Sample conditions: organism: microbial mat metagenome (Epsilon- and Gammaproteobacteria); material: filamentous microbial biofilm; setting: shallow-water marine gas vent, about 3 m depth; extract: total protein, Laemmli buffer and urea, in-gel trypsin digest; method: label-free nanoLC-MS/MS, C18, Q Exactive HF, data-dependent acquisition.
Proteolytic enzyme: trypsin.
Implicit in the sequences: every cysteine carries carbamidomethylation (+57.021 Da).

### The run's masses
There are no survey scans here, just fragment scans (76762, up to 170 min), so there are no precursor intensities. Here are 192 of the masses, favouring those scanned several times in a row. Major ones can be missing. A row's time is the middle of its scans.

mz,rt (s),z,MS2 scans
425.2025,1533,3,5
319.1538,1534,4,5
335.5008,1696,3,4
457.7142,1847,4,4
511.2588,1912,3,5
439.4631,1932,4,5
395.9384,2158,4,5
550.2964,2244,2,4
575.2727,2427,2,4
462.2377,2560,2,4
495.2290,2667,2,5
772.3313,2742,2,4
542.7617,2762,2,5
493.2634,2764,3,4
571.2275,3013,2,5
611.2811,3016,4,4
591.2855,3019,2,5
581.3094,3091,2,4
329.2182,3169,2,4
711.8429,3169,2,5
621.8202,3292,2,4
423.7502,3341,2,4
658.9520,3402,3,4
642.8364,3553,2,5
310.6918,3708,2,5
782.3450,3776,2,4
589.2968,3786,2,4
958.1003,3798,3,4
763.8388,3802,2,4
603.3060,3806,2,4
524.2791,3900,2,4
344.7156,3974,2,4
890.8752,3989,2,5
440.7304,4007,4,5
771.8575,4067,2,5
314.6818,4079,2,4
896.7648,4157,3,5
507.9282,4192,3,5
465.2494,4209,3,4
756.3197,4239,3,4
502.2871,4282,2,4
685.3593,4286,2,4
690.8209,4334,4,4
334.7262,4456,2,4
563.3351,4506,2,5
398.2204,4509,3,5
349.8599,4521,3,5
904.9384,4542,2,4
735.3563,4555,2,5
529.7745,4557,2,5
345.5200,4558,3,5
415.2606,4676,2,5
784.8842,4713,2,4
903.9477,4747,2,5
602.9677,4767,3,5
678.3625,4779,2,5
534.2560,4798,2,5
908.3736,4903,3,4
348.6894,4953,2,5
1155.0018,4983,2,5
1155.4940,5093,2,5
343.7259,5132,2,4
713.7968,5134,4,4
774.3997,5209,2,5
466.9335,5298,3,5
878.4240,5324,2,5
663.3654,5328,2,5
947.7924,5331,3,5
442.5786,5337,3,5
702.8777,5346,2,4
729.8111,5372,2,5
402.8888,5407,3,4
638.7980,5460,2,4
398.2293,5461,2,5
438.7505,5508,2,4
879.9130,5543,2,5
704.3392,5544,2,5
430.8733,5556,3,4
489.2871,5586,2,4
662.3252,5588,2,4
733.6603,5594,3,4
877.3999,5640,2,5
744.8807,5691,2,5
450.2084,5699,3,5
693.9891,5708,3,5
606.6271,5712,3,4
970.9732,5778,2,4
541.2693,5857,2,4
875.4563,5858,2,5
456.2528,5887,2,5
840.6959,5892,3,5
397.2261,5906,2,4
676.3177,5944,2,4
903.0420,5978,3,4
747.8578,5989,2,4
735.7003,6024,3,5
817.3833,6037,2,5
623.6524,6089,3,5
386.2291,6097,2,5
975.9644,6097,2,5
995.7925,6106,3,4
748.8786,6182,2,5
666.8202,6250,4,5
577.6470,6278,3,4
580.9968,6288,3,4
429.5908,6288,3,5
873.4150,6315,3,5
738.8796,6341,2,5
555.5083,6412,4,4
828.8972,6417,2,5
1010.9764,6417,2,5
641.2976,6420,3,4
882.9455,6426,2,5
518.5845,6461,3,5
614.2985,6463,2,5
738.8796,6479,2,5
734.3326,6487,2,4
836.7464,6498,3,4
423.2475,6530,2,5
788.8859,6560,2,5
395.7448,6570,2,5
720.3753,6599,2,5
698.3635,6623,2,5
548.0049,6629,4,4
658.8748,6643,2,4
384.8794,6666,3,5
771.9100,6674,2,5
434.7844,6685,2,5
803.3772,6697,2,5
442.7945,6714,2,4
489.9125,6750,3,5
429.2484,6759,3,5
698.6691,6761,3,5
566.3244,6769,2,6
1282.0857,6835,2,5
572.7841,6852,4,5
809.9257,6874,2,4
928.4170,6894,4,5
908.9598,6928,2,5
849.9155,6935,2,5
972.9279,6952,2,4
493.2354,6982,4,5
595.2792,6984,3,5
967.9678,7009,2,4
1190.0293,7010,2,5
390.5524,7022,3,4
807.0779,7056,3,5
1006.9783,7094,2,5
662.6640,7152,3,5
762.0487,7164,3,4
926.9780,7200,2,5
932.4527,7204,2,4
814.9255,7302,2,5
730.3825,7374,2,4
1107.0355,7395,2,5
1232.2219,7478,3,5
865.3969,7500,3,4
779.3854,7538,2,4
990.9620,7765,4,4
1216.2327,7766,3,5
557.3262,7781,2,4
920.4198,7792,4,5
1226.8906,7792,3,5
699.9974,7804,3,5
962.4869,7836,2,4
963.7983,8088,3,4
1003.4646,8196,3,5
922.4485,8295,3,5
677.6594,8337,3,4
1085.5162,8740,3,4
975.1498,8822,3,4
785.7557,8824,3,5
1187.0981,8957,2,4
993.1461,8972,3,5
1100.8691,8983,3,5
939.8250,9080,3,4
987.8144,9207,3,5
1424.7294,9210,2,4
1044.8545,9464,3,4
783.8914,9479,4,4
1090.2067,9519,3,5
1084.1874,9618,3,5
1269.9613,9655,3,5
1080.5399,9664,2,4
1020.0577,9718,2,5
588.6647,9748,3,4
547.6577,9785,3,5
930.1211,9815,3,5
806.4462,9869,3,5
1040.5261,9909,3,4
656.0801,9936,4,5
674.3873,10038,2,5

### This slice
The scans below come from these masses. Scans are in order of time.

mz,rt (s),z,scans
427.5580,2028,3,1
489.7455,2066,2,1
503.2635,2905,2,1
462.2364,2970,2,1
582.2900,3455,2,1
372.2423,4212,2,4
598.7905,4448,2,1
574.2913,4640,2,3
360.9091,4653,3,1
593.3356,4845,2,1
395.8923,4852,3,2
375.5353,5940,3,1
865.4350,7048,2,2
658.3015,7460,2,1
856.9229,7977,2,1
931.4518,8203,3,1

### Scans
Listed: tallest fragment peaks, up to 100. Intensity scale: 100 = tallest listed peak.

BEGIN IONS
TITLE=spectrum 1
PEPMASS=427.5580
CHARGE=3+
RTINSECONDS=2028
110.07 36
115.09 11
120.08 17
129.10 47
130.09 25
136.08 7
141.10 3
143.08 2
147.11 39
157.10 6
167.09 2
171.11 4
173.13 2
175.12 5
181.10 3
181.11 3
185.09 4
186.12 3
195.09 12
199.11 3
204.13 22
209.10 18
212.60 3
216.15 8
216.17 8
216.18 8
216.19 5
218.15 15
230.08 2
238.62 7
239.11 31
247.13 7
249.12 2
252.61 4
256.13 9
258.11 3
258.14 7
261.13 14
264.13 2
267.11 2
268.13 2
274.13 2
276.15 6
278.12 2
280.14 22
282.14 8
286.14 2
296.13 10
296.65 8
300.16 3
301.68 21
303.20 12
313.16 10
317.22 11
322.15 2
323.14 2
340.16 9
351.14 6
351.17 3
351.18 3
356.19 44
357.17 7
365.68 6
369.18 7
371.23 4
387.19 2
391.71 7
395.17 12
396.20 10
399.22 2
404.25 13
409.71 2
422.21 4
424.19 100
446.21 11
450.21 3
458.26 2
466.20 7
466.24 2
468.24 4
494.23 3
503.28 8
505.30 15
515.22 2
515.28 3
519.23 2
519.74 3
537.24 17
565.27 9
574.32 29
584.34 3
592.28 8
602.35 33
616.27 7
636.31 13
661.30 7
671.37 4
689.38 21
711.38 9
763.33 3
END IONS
First choice: THGQPASPSTLGK, probability 99%
Fragment ions: 110.07 immonium H, 129.10 y1-H2O, 130.09 y1-NH3, 147.11 y1, 157.10 internal SP-CO, 167.09 internal HG-CO, 171.11 internal LG, 185.09 internal SP, 186.12 y2-H2O, 195.09 internal HG, 204.13 y2, 212.60 b4 2+, 239.11 b2, 252.61 b5-NH3 2+, 256.13 internal PAS, 261.13 b5 2+, 268.13 internal PST-H2O, 278.12 b3-H2O, 286.14 internal PST, 296.13 b3, 296.65 b6 2+, 301.68 y6 2+, 317.22 y3, 323.14 internal HGQ, 340.16 b7 2+, 396.20 a4, 399.22 internal PSTL, 424.19 b4, 505.30 y5, 584.34 y6-H2O, 592.28 b6, 602.35 y6, 661.30 b7-H2O, 671.37 y7-H2O, 689.38 y7

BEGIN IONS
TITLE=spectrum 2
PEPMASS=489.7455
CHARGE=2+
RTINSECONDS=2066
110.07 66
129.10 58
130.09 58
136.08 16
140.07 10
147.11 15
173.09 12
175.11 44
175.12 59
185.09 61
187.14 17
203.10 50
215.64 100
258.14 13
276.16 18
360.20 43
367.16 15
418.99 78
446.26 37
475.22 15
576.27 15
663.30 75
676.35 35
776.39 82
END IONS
First choice: TTLSTDANR, probability 99%
Fragment ions: 175.11 a2, 175.12 y1, 185.09 b2-H2O, 203.10 b2, 360.20 y3, 475.22 y4, 576.27 y5, 663.30 y6, 776.39 y7

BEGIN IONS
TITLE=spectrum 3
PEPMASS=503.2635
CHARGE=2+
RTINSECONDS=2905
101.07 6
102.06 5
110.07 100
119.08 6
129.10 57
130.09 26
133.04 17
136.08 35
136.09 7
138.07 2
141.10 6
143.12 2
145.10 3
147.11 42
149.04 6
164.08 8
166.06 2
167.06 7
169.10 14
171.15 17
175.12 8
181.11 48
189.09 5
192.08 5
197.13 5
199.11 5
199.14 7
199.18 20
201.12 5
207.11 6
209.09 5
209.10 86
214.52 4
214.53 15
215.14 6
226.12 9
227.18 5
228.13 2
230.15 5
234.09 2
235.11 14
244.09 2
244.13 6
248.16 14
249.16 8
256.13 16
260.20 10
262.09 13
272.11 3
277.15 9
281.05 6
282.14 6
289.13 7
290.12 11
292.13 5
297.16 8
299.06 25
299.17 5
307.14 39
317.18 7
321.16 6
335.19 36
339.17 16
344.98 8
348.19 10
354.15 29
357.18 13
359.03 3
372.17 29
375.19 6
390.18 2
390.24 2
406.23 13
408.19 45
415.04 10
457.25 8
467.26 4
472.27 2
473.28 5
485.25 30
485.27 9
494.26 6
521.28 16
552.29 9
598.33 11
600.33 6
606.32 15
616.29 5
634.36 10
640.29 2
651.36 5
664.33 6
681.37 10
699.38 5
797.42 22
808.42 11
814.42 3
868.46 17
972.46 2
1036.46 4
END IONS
First choice: HAYIITCK, probability 99%
Fragment ions: 110.07 immonium H, 129.10 y1-H2O, 130.09 y1-NH3, 133.04 immonium C(cam), 136.08 immonium Y, 147.11 y1, 181.11 a2, 197.13 internal IT-H2O, 199.18 internal II-CO, 207.11 internal AY-CO, 209.10 b2, 215.14 internal IT, 227.18 internal II, 234.09 internal TC-CO, 235.11 internal AY, 249.16 internal YI-CO, 262.09 internal TC, 277.15 internal YI, 289.13 y2-H2O, 290.12 y2-NH3, 307.14 y2, 348.19 internal AYI, 354.15 b3-H2O, 372.17 b3, 390.18 y3-H2O, 390.24 internal YII, 408.19 y3, 457.25 a4, 485.25 b4, 494.26 prec-H2O 2+, 521.28 y4, 598.33 b5, 634.36 y5, 681.37 b6-H2O, 699.38 b6, 797.42 y6, 868.46 y7

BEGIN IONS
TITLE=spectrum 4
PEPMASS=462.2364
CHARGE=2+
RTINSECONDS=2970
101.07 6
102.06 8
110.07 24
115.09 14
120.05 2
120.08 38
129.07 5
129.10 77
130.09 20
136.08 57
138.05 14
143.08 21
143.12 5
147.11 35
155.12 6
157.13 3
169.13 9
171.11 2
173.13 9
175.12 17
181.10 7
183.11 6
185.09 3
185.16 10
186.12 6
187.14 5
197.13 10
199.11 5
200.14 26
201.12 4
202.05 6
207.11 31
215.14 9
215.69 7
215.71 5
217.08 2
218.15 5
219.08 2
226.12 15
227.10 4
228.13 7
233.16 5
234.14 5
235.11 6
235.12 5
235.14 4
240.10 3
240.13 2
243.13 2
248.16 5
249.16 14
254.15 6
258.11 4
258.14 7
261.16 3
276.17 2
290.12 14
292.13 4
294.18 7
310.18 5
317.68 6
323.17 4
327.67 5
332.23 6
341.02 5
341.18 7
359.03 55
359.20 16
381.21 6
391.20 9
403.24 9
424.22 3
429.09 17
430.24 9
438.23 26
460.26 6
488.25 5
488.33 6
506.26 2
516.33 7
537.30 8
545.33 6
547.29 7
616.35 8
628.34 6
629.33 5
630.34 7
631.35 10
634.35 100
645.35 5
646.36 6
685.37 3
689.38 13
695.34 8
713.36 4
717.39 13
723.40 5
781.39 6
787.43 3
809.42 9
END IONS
First choice: AAM(+15.99)PVGSFK, probability 99%
Fragment ions: 115.09 a2, 120.08 immonium F, 129.10 y1-H2O, 130.09 y1-NH3, 143.08 b2, 147.11 y1, 226.12 b3-CH4SO, 254.15 internal PVG, 276.17 y2-H2O, 290.12 b3, 292.13 internal GSF, 294.18 y2, 317.68 y6 2+, 323.17 b4-CH4SO, 341.18 internal PVGS, 359.20 y7-CH4SO 2+, 381.21 y3, 391.20 y7 2+, 430.24 prec-CH4SO 2+, 438.23 y4, 488.25 internal PVGSF, 537.30 y5, 616.35 y6-H2O, 634.35 y6, 713.36 b8-CH4SO, 717.39 y7-CH4SO, 781.39 y7

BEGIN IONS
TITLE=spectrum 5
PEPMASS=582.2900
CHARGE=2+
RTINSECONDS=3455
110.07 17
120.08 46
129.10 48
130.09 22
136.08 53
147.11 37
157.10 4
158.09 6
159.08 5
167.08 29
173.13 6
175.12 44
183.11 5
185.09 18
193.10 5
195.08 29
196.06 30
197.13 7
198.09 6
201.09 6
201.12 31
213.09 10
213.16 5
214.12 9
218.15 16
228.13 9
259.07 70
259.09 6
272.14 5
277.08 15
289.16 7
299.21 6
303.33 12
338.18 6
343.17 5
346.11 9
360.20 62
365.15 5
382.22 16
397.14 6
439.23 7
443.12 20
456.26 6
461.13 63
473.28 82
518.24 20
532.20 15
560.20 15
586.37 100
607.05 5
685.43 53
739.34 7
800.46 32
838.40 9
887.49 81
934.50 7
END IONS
First choice: EM(+15.99)SDVIIANR, probability 99%
Fragment ions: 158.09 y1-NH3, 175.12 y1, 213.09 b2-CH4SO, 213.16 internal VI, 259.07 b2-H2O, 272.14 y2-NH3, 277.08 b2, 289.16 y2, 343.17 y3-NH3, 346.11 b3-H2O, 360.20 y3, 456.26 y4-NH3, 461.13 b4-H2O, 473.28 y4, 560.20 b5-H2O, 586.37 y5, 685.43 y6, 800.46 y7, 887.49 y8

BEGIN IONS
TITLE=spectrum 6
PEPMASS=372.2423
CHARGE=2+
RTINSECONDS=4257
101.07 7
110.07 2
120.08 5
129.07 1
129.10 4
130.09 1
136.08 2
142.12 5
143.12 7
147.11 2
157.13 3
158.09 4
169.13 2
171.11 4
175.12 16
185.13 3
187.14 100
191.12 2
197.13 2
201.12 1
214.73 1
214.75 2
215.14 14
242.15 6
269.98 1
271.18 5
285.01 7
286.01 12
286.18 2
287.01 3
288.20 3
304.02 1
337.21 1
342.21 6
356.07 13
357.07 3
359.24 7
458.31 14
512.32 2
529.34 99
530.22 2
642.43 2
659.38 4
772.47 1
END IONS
First choice: TIAVALR, probability 95%
Fragment ions: 143.12 internal AV-CO, 157.13 internal IA-CO, 158.09 y1-NH3, 171.11 internal AV, 175.12 y1, 185.13 internal IA, 187.14 a2, 197.13 b2-H2O, 215.14 b2, 242.15 internal AVA, 271.18 y2-NH3, 286.18 b3, 288.20 y2, 342.21 y3-NH3, 359.24 y3, 458.31 y4, 512.32 y5-NH3, 529.34 y5, 642.43 y6

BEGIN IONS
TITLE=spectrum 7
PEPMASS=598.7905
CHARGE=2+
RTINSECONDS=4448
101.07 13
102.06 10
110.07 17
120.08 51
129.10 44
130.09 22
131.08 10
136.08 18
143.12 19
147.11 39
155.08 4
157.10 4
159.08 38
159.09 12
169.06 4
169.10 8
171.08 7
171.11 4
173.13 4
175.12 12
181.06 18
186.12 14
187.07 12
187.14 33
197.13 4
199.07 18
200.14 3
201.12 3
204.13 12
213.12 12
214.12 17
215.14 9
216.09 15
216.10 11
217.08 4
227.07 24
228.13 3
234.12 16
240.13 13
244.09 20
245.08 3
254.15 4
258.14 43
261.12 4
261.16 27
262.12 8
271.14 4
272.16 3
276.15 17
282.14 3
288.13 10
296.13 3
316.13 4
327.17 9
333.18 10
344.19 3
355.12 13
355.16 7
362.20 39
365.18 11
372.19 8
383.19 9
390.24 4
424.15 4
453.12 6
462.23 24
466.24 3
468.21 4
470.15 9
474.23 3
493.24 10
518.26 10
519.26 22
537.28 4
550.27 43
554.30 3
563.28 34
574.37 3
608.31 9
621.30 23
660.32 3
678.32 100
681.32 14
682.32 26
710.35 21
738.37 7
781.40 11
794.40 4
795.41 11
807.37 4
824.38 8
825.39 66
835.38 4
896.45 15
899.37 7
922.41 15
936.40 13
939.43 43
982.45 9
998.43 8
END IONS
First choice: TGVNFGAGMTGGK, probability 99%
Fragment ions: 120.08 immonium F, 129.10 y1-H2O, 130.09 y1-NH3, 131.08 a2, 147.11 y1, 157.10 internal GV, 159.08 b2, 186.12 y2-H2O, 204.13 y2, 214.12 internal VN, 216.10 internal TGG, 234.12 internal NF-CO, 240.13 b3-H2O, 258.14 b3, 261.16 y3, 262.12 internal NF, 271.14 internal GVN, 344.19 y4-H2O, 355.16 b4-NH3, 362.20 y4, 372.19 b4, 493.24 y5, 519.26 b5, 550.27 y6, 621.30 y7, 660.32 y8-H2O, 678.32 y8, 807.37 y9-H2O, 825.39 y9, 835.38 b9, 922.41 y10-NH3, 939.43 y10

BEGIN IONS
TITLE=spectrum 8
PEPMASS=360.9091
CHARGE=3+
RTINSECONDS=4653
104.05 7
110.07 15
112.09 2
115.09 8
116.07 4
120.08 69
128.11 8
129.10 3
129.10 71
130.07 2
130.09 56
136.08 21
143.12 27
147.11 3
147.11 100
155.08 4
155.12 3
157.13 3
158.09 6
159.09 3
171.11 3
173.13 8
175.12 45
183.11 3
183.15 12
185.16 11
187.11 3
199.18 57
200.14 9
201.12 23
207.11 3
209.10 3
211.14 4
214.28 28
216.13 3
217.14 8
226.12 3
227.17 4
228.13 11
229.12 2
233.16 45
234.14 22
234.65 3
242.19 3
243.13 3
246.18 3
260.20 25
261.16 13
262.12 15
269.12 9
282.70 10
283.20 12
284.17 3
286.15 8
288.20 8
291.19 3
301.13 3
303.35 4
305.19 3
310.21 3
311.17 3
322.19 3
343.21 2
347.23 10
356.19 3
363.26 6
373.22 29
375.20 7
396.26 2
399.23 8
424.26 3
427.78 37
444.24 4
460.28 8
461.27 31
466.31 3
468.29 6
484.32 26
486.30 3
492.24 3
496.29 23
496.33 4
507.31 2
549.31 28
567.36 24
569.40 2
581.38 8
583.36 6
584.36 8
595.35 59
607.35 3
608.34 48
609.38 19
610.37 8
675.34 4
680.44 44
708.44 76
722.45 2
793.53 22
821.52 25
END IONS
First choice: LIERPIVIK, probability 99%
Fragment ions: 112.09 immonium R-NH3, 129.10 y1-H2O, 130.09 y1-NH3, 147.11 y1, 199.18 a2, 227.17 b2, 242.19 y2-H2O, 260.20 y2, 305.19 b5 2+, 310.21 internal PIV, 363.26 y6 2+, 399.23 internal IER, 427.78 y7 2+, 466.31 internal RPIV, 484.32 y8 2+, 496.29 internal IERP, 569.40 y5, 722.45 b6, 793.53 a7, 821.52 b7

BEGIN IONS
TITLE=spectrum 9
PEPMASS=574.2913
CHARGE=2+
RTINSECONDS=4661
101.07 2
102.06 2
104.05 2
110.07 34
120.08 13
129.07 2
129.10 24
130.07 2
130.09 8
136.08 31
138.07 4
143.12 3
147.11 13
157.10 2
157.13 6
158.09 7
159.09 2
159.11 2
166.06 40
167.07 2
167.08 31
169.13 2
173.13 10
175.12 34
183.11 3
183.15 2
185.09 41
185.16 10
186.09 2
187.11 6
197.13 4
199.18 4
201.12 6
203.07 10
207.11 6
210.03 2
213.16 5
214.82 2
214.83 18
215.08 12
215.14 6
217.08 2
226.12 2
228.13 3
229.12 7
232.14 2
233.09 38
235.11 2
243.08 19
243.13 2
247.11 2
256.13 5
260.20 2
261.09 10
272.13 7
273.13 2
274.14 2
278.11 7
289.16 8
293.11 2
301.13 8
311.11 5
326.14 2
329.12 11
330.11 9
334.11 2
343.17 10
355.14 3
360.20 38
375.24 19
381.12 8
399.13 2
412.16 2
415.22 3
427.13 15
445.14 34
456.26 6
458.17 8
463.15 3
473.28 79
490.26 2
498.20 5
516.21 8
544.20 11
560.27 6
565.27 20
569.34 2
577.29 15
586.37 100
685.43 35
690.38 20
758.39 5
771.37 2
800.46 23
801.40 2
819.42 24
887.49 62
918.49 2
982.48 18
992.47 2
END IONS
Compared with scan 5, the neutral mass is about 16.00 Da lighter. Shared peaks include scan 5's y1, y2, y3, y4, y5, y6, y7 and y8. Shifted by that mass: scan 5's b2 to 261.09.
First choice: EMSDVIIANR, probability 99%
Fragment ions: 102.06 a1, 104.05 immonium M, 158.09 y1-NH3, 175.12 y1, 185.16 internal VI-CO, 186.09 internal AN, 203.07 internal SD, 213.16 internal VI, 233.09 a2, 243.08 b2-H2O, 261.09 b2, 272.13 y2-NH3, 289.16 y2, 330.11 b3-H2O, 334.11 internal MSD, 343.17 y3-NH3, 360.20 y3, 415.22 internal SDVI, 445.14 b4-H2O, 456.26 y4-NH3, 463.15 b4, 473.28 y4, 544.20 b5-H2O, 569.34 y5-NH3, 586.37 y5, 685.43 y6, 800.46 y7, 887.49 y8

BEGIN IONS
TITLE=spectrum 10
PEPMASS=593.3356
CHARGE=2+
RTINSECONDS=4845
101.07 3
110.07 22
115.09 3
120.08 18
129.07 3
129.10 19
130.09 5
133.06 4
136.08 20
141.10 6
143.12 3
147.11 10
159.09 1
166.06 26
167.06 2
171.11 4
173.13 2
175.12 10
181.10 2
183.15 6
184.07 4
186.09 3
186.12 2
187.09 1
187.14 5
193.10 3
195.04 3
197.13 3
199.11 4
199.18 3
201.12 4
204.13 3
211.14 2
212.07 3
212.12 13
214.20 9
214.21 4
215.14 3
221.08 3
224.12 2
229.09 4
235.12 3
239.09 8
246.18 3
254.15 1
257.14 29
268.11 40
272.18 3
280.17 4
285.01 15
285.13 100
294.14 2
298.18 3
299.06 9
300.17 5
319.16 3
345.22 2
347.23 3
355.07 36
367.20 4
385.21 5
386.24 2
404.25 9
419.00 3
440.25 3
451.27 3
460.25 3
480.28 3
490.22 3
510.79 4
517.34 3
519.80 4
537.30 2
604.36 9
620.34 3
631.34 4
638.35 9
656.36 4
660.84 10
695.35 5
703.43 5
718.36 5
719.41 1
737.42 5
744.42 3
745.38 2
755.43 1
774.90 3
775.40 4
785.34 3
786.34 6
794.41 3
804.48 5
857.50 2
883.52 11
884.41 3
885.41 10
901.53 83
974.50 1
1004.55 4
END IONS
First choice: FHPTVSLGTVK, probability 99%
Fragment ions: 110.07 immonium H, 120.08 immonium F, 129.10 y1-H2O, 130.09 y1-NH3, 143.12 internal LG-CO, 147.11 y1, 171.11 internal LG, 173.13 internal TV-CO, 181.10 internal PT-H2O, 199.11 internal PT, 201.12 internal TV, 235.12 internal HP, 246.18 y2, 257.14 a2, 280.17 internal PTV-H2O, 285.13 b2, 298.18 internal PTV, 347.23 y3, 385.21 internal PTVS, 386.24 y4-H2O, 404.25 y4, 451.27 y9 2+, 510.79 y10-H2O 2+, 517.34 y5, 519.80 y10 2+, 604.36 y6, 703.43 y7, 804.48 y8, 883.52 y9-H2O, 901.53 y9

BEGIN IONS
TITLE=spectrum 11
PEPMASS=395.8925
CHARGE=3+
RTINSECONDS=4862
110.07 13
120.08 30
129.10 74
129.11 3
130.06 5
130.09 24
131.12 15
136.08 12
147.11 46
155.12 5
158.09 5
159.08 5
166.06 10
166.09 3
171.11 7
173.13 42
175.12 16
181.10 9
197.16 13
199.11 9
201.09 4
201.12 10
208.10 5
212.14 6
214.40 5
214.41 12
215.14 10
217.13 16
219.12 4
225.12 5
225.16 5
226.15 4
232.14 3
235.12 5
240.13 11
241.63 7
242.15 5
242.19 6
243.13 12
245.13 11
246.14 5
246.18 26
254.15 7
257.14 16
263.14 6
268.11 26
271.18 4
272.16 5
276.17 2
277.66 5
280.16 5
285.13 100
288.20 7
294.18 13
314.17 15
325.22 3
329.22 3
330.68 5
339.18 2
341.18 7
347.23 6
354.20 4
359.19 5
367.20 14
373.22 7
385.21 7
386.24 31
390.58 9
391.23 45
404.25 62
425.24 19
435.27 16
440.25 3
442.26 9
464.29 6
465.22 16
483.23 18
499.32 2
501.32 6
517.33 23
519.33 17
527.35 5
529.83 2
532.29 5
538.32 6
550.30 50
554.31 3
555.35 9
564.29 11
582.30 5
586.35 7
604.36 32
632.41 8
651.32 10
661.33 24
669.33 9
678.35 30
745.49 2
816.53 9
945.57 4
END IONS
The same neutral mass as scan 10, in a different charge state and at about the same time. Shared peaks include scan 10's b2, y1, y2, y3, y4, y5 and y6.
First choice: FHPTVSLGTVK, probability 99%
Fragment ions: 110.07 immonium H, 120.08 immonium F, 129.10 y1-H2O, 130.09 y1-NH3, 147.11 y1, 246.18 y2, 254.15 internal LGT-H2O, 257.14 a2, 272.16 internal LGT, 285.13 b2, 329.22 y3-H2O, 347.23 y3, 359.19 internal SLGT, 385.21 internal PTVS, 386.24 y4-H2O, 404.25 y4, 442.26 y9-H2O 2+, 465.22 b4-H2O, 483.23 b4, 499.32 y5-H2O, 517.33 y5, 554.31 a5, 564.29 b5-H2O, 582.30 b5, 586.35 y6-H2O, 604.36 y6, 651.32 b6-H2O, 669.33 b6

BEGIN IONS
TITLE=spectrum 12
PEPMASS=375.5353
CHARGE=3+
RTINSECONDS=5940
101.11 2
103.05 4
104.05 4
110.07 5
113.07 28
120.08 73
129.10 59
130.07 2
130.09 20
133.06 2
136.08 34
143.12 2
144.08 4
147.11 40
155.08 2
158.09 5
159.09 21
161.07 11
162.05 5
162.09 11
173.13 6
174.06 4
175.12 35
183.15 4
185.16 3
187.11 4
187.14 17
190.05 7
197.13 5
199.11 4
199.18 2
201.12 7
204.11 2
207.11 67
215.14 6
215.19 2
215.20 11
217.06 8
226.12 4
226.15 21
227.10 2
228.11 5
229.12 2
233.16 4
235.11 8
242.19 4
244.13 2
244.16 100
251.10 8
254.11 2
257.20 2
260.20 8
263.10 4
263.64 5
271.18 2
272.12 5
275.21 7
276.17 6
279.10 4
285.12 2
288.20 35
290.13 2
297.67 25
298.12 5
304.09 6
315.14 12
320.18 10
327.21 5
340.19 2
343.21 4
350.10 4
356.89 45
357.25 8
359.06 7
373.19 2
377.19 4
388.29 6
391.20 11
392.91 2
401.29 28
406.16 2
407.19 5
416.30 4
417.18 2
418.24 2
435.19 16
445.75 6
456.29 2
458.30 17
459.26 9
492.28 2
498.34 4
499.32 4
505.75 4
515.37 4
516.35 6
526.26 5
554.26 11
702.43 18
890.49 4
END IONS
First choice: SFGMWQLKK, probability 99%
Fragment ions: 101.11 immonium K, 104.05 immonium M, 120.08 immonium F, 129.10 y1-H2O, 130.09 y1-NH3, 147.11 y1, 159.09 immonium W, 207.11 a2, 235.11 b2, 257.20 y2-H2O, 275.21 y2, 343.21 y5-NH3 2+, 388.29 y3, 445.75 y7 2+, 498.34 y4-H2O, 499.32 y4-NH3, 516.35 y4, 702.43 y5, 890.49 y7

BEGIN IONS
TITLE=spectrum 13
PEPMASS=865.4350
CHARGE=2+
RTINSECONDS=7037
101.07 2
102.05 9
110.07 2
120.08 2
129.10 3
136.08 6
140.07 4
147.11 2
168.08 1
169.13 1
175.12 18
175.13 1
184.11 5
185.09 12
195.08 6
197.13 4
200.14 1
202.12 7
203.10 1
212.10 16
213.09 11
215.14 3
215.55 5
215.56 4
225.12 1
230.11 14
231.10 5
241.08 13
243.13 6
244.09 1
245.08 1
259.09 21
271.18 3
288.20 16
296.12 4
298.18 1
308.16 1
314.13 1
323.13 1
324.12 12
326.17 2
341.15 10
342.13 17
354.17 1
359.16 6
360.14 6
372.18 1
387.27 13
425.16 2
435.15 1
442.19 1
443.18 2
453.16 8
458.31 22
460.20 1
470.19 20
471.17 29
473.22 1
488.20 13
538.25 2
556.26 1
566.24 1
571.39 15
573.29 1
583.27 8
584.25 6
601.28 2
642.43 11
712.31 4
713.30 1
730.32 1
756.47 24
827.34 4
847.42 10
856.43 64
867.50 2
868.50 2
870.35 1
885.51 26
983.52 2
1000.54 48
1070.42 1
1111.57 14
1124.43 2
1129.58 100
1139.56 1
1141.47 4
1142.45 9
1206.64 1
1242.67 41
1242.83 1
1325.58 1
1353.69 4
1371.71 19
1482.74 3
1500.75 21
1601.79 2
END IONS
First choice: QTEEIEDENALAVIR, probability 99%
Fragment ions: 101.07 a1, 102.05 immonium E, 175.12 y1, 202.12 a2, 203.10 internal TE-CO, 212.10 b2-H2O, 213.09 b2-NH3, 215.14 internal EI-CO, 225.12 internal EI-H2O, 230.11 b2, 231.10 internal TE, 241.08 internal EE-H2O, 243.13 internal EI, 244.09 internal EN, 245.08 internal ED, 259.09 internal EE, 271.18 y2-NH3, 288.20 y2, 341.15 b3-H2O, 342.13 b3-NH3, 354.17 internal EEI-H2O, 359.16 b3, 360.14 internal TEE, 372.18 internal EEI, 387.27 y3, 458.31 y4, 460.20 a4, 470.19 b4-H2O, 471.17 b4-NH3, 473.22 internal TEEI, 488.20 b4, 571.39 y5, 573.29 a5, 583.27 b5-H2O, 584.25 b5-NH3, 601.28 b5, 642.43 y6, 712.31 b6-H2O, 713.30 b6-NH3, 756.47 y7, 827.34 b7-H2O, 856.43 prec-H2O 2+, 867.50 y8-H2O, 885.51 y8, 983.52 y9-NH3, 1000.54 y9, 1070.42 b9-H2O, 1111.57 y10-H2O, 1129.58 y10, 1141.47 b10-H2O, 1142.45 b10-NH3, 1242.67 y11, 1325.58 b12-H2O, 1353.69 y12-H2O, 1371.71 y12, 1482.74 y13-H2O, 1500.75 y13, 1601.79 y14

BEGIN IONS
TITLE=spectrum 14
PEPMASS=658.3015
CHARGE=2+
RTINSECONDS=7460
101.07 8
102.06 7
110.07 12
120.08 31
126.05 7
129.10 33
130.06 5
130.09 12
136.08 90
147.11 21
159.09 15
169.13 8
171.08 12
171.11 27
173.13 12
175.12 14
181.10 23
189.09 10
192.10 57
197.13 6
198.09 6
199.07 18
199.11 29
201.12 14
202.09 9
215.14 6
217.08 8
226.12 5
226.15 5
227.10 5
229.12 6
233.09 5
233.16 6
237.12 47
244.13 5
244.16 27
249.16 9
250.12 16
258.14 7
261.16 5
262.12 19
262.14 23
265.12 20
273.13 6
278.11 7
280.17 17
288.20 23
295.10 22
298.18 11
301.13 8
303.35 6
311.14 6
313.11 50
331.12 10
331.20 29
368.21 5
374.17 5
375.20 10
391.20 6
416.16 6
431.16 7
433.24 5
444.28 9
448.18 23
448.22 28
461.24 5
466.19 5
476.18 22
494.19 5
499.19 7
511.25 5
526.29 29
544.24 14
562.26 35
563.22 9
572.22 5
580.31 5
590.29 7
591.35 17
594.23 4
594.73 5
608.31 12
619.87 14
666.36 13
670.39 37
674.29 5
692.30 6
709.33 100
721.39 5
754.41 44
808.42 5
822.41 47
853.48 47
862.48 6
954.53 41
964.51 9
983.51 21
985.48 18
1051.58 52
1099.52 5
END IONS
First choice: ESNYIFNWDK, probability 99%
Fragment ions: 102.06 a1, 120.08 immonium F, 129.10 y1-H2O, 130.09 y1-NH3, 136.08 immonium Y, 147.11 y1, 159.09 immonium W, 189.09 a2, 199.07 b2-H2O, 217.08 b2, 244.13 y2-H2O, 262.14 y2, 313.11 b3-H2O, 331.12 b3, 375.20 internal IFN, 391.20 internal NYI, 416.16 internal NWD, 448.22 y3, 466.19 a4, 476.18 b4-H2O, 494.19 b4, 562.26 y4, 563.22 internal FNWD, 692.30 y5-NH3, 709.33 y5, 822.41 y6, 985.48 y7, 1099.52 y8
Looks chimeric with: YTPTVYFISPK, charge 2, m/z 658.35; its peaks: 244.16 y2, 265.12 b2, 331.20 y3, 444.28 y4, 591.35 y5, 754.41 y6, 853.48 y7, 954.53 y8, 1051.58 y9

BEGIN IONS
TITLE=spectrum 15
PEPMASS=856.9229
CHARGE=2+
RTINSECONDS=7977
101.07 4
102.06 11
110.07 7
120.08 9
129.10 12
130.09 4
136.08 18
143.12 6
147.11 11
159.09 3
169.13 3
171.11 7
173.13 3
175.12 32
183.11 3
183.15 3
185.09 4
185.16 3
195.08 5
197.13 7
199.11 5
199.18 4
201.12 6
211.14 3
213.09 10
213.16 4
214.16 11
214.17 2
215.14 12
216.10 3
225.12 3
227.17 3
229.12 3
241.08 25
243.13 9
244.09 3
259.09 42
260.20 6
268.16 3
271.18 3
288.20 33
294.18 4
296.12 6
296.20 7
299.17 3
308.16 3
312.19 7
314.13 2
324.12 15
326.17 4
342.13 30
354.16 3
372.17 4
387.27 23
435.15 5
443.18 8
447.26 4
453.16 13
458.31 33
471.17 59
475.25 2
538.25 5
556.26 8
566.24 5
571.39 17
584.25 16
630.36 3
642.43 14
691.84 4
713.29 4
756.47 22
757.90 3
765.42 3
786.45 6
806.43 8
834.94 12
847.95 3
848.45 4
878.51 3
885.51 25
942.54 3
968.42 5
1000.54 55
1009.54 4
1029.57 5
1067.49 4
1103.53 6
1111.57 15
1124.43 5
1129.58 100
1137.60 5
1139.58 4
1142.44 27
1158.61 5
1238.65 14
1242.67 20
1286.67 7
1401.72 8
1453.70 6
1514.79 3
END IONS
Compared with scan 13, this peptide measures about 17.02 Da lighter. Shared peaks include that scan's y4, y5, y6, y7, y8, y9, y10 and y11. Moved by the same mass: scan 13's b2 to 213.09, b3 to 342.13, b4 to 471.17, b5 to 584.25.
First choice: (-17.03)-QTEEIEDENALAVIR, probability 99%
Fragment ions: 101.07 immonium Q, 102.06 immonium E, 143.12 internal AV-CO, 171.11 internal AV, 175.12 y1, 185.09 a2, 185.16 internal VI-CO, 195.08 b2-H2O, 213.09 b2, 213.16 internal VI, 215.14 internal EI-CO, 216.10 internal EN-CO, 225.12 internal EI-H2O, 241.08 internal EE-H2O, 243.13 internal EI, 244.09 internal EN, 259.09 internal EE, 271.18 y2-NH3, 288.20 y2, 299.17 internal NAL, 314.13 a3, 324.12 b3-H2O, 342.13 b3, 354.16 internal EEI-H2O, 372.17 internal EEI, 387.27 y3, 443.18 a4, 453.16 b4-H2O, 458.31 y4, 471.17 b4, 556.26 a5, 566.24 b5-H2O, 571.39 y5, 584.25 b5, 642.43 y6, 713.29 b6, 756.47 y7, 885.51 y8, 1000.54 y9, 1111.57 y10-H2O, 1124.43 b10-H2O, 1129.58 y10, 1142.44 b10, 1242.67 y11

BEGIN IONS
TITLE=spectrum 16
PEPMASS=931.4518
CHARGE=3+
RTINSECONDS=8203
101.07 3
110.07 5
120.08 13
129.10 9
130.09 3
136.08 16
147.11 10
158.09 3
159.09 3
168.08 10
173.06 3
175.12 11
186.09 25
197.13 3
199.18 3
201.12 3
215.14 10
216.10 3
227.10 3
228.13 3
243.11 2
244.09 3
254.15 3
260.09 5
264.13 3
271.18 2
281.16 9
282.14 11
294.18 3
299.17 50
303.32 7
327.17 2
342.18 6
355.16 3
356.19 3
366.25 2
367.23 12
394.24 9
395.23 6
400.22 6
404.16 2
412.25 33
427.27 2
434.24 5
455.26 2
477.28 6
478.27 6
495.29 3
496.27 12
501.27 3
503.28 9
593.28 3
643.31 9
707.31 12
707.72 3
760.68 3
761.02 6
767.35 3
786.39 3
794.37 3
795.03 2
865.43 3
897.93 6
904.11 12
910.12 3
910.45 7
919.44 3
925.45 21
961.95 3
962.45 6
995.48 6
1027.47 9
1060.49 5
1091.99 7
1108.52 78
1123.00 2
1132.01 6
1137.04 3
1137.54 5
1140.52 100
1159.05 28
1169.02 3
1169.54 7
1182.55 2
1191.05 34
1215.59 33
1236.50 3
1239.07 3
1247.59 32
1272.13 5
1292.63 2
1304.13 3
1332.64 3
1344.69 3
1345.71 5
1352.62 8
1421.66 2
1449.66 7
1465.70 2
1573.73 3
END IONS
First choice: QGIITPEMEFIAIRENQDAAM(+15.99)NER, probability 90%
Fragment ions: 101.07 a1, 120.08 immonium F, 158.09 a2, 168.08 b2-H2O, 175.12 y1, 186.09 b2, 197.13 internal IT-H2O, 215.14 internal IT, 216.10 internal EN-CO, 227.10 internal PE, 243.11 internal NQ, 244.09 internal EN, 271.18 a3, 281.16 b3-H2O, 282.14 b3-NH3, 299.17 b3, 394.24 b4-H2O, 395.23 b4-NH3, 404.16 internal AAM(+15.99)N, 412.25 b4, 495.29 b5-H2O, 496.27 b5-NH3, 643.31 y6-CH4SO, 707.31 y6, 767.35 y13 2+, 910.12 prec-CH4SO 3+, 910.45 prec-CH4SO 3+ 13C, 925.45 prec-H2O 3+, 961.95 y16 2+, 962.45 y16 2+ 13C, 995.48 y17-CH4SO 2+, 1027.47 y17 2+, 1091.99 y18 2+, 1108.52 y19-CH4SO 2+, 1132.01 y19-NH3 2+, 1140.52 y19 2+, 1159.05 y20-CH4SO 2+, 1191.05 y20 2+, 1215.59 y21-CH4SO 2+, 1239.07 y21-NH3 2+, 1247.59 y21 2+, 1272.13 y22-CH4SO 2+, 1304.13 y22 2+, 1332.64 y23 2+
Looks chimeric with: VGGGAIVTLSSTGNLIYIDNYAGHGTNK, charge 3, m/z 931.48; its peaks: 147.11 y1, 342.18 b5, 455.26 b6, 1352.62 y12, 1465.70 y13

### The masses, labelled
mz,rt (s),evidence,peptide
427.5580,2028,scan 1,THGQPASPSTLGK
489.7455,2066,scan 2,TTLSTDANR
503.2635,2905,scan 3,HAYIITCK
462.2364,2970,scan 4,AAM(+15.99)PVGSFK
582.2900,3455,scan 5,EM(+15.99)SDVIIANR
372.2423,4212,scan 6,TIAVALR
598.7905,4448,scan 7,TGVNFGAGMTGGK
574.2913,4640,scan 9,EMSDVIIANR
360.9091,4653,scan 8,LIERPIVIK
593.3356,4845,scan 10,FHPTVSLGTVK
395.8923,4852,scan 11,FHPTVSLGTVK
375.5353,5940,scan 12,SFGMWQLKK
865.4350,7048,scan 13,QTEEIEDENALAVIR
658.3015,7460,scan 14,ESNYIFNWDK
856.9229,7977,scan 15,(-17.03)-QTEEIEDENALAVIR
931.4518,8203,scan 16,QGIITPEMEFIAIRENQDAAM(+15.99)NER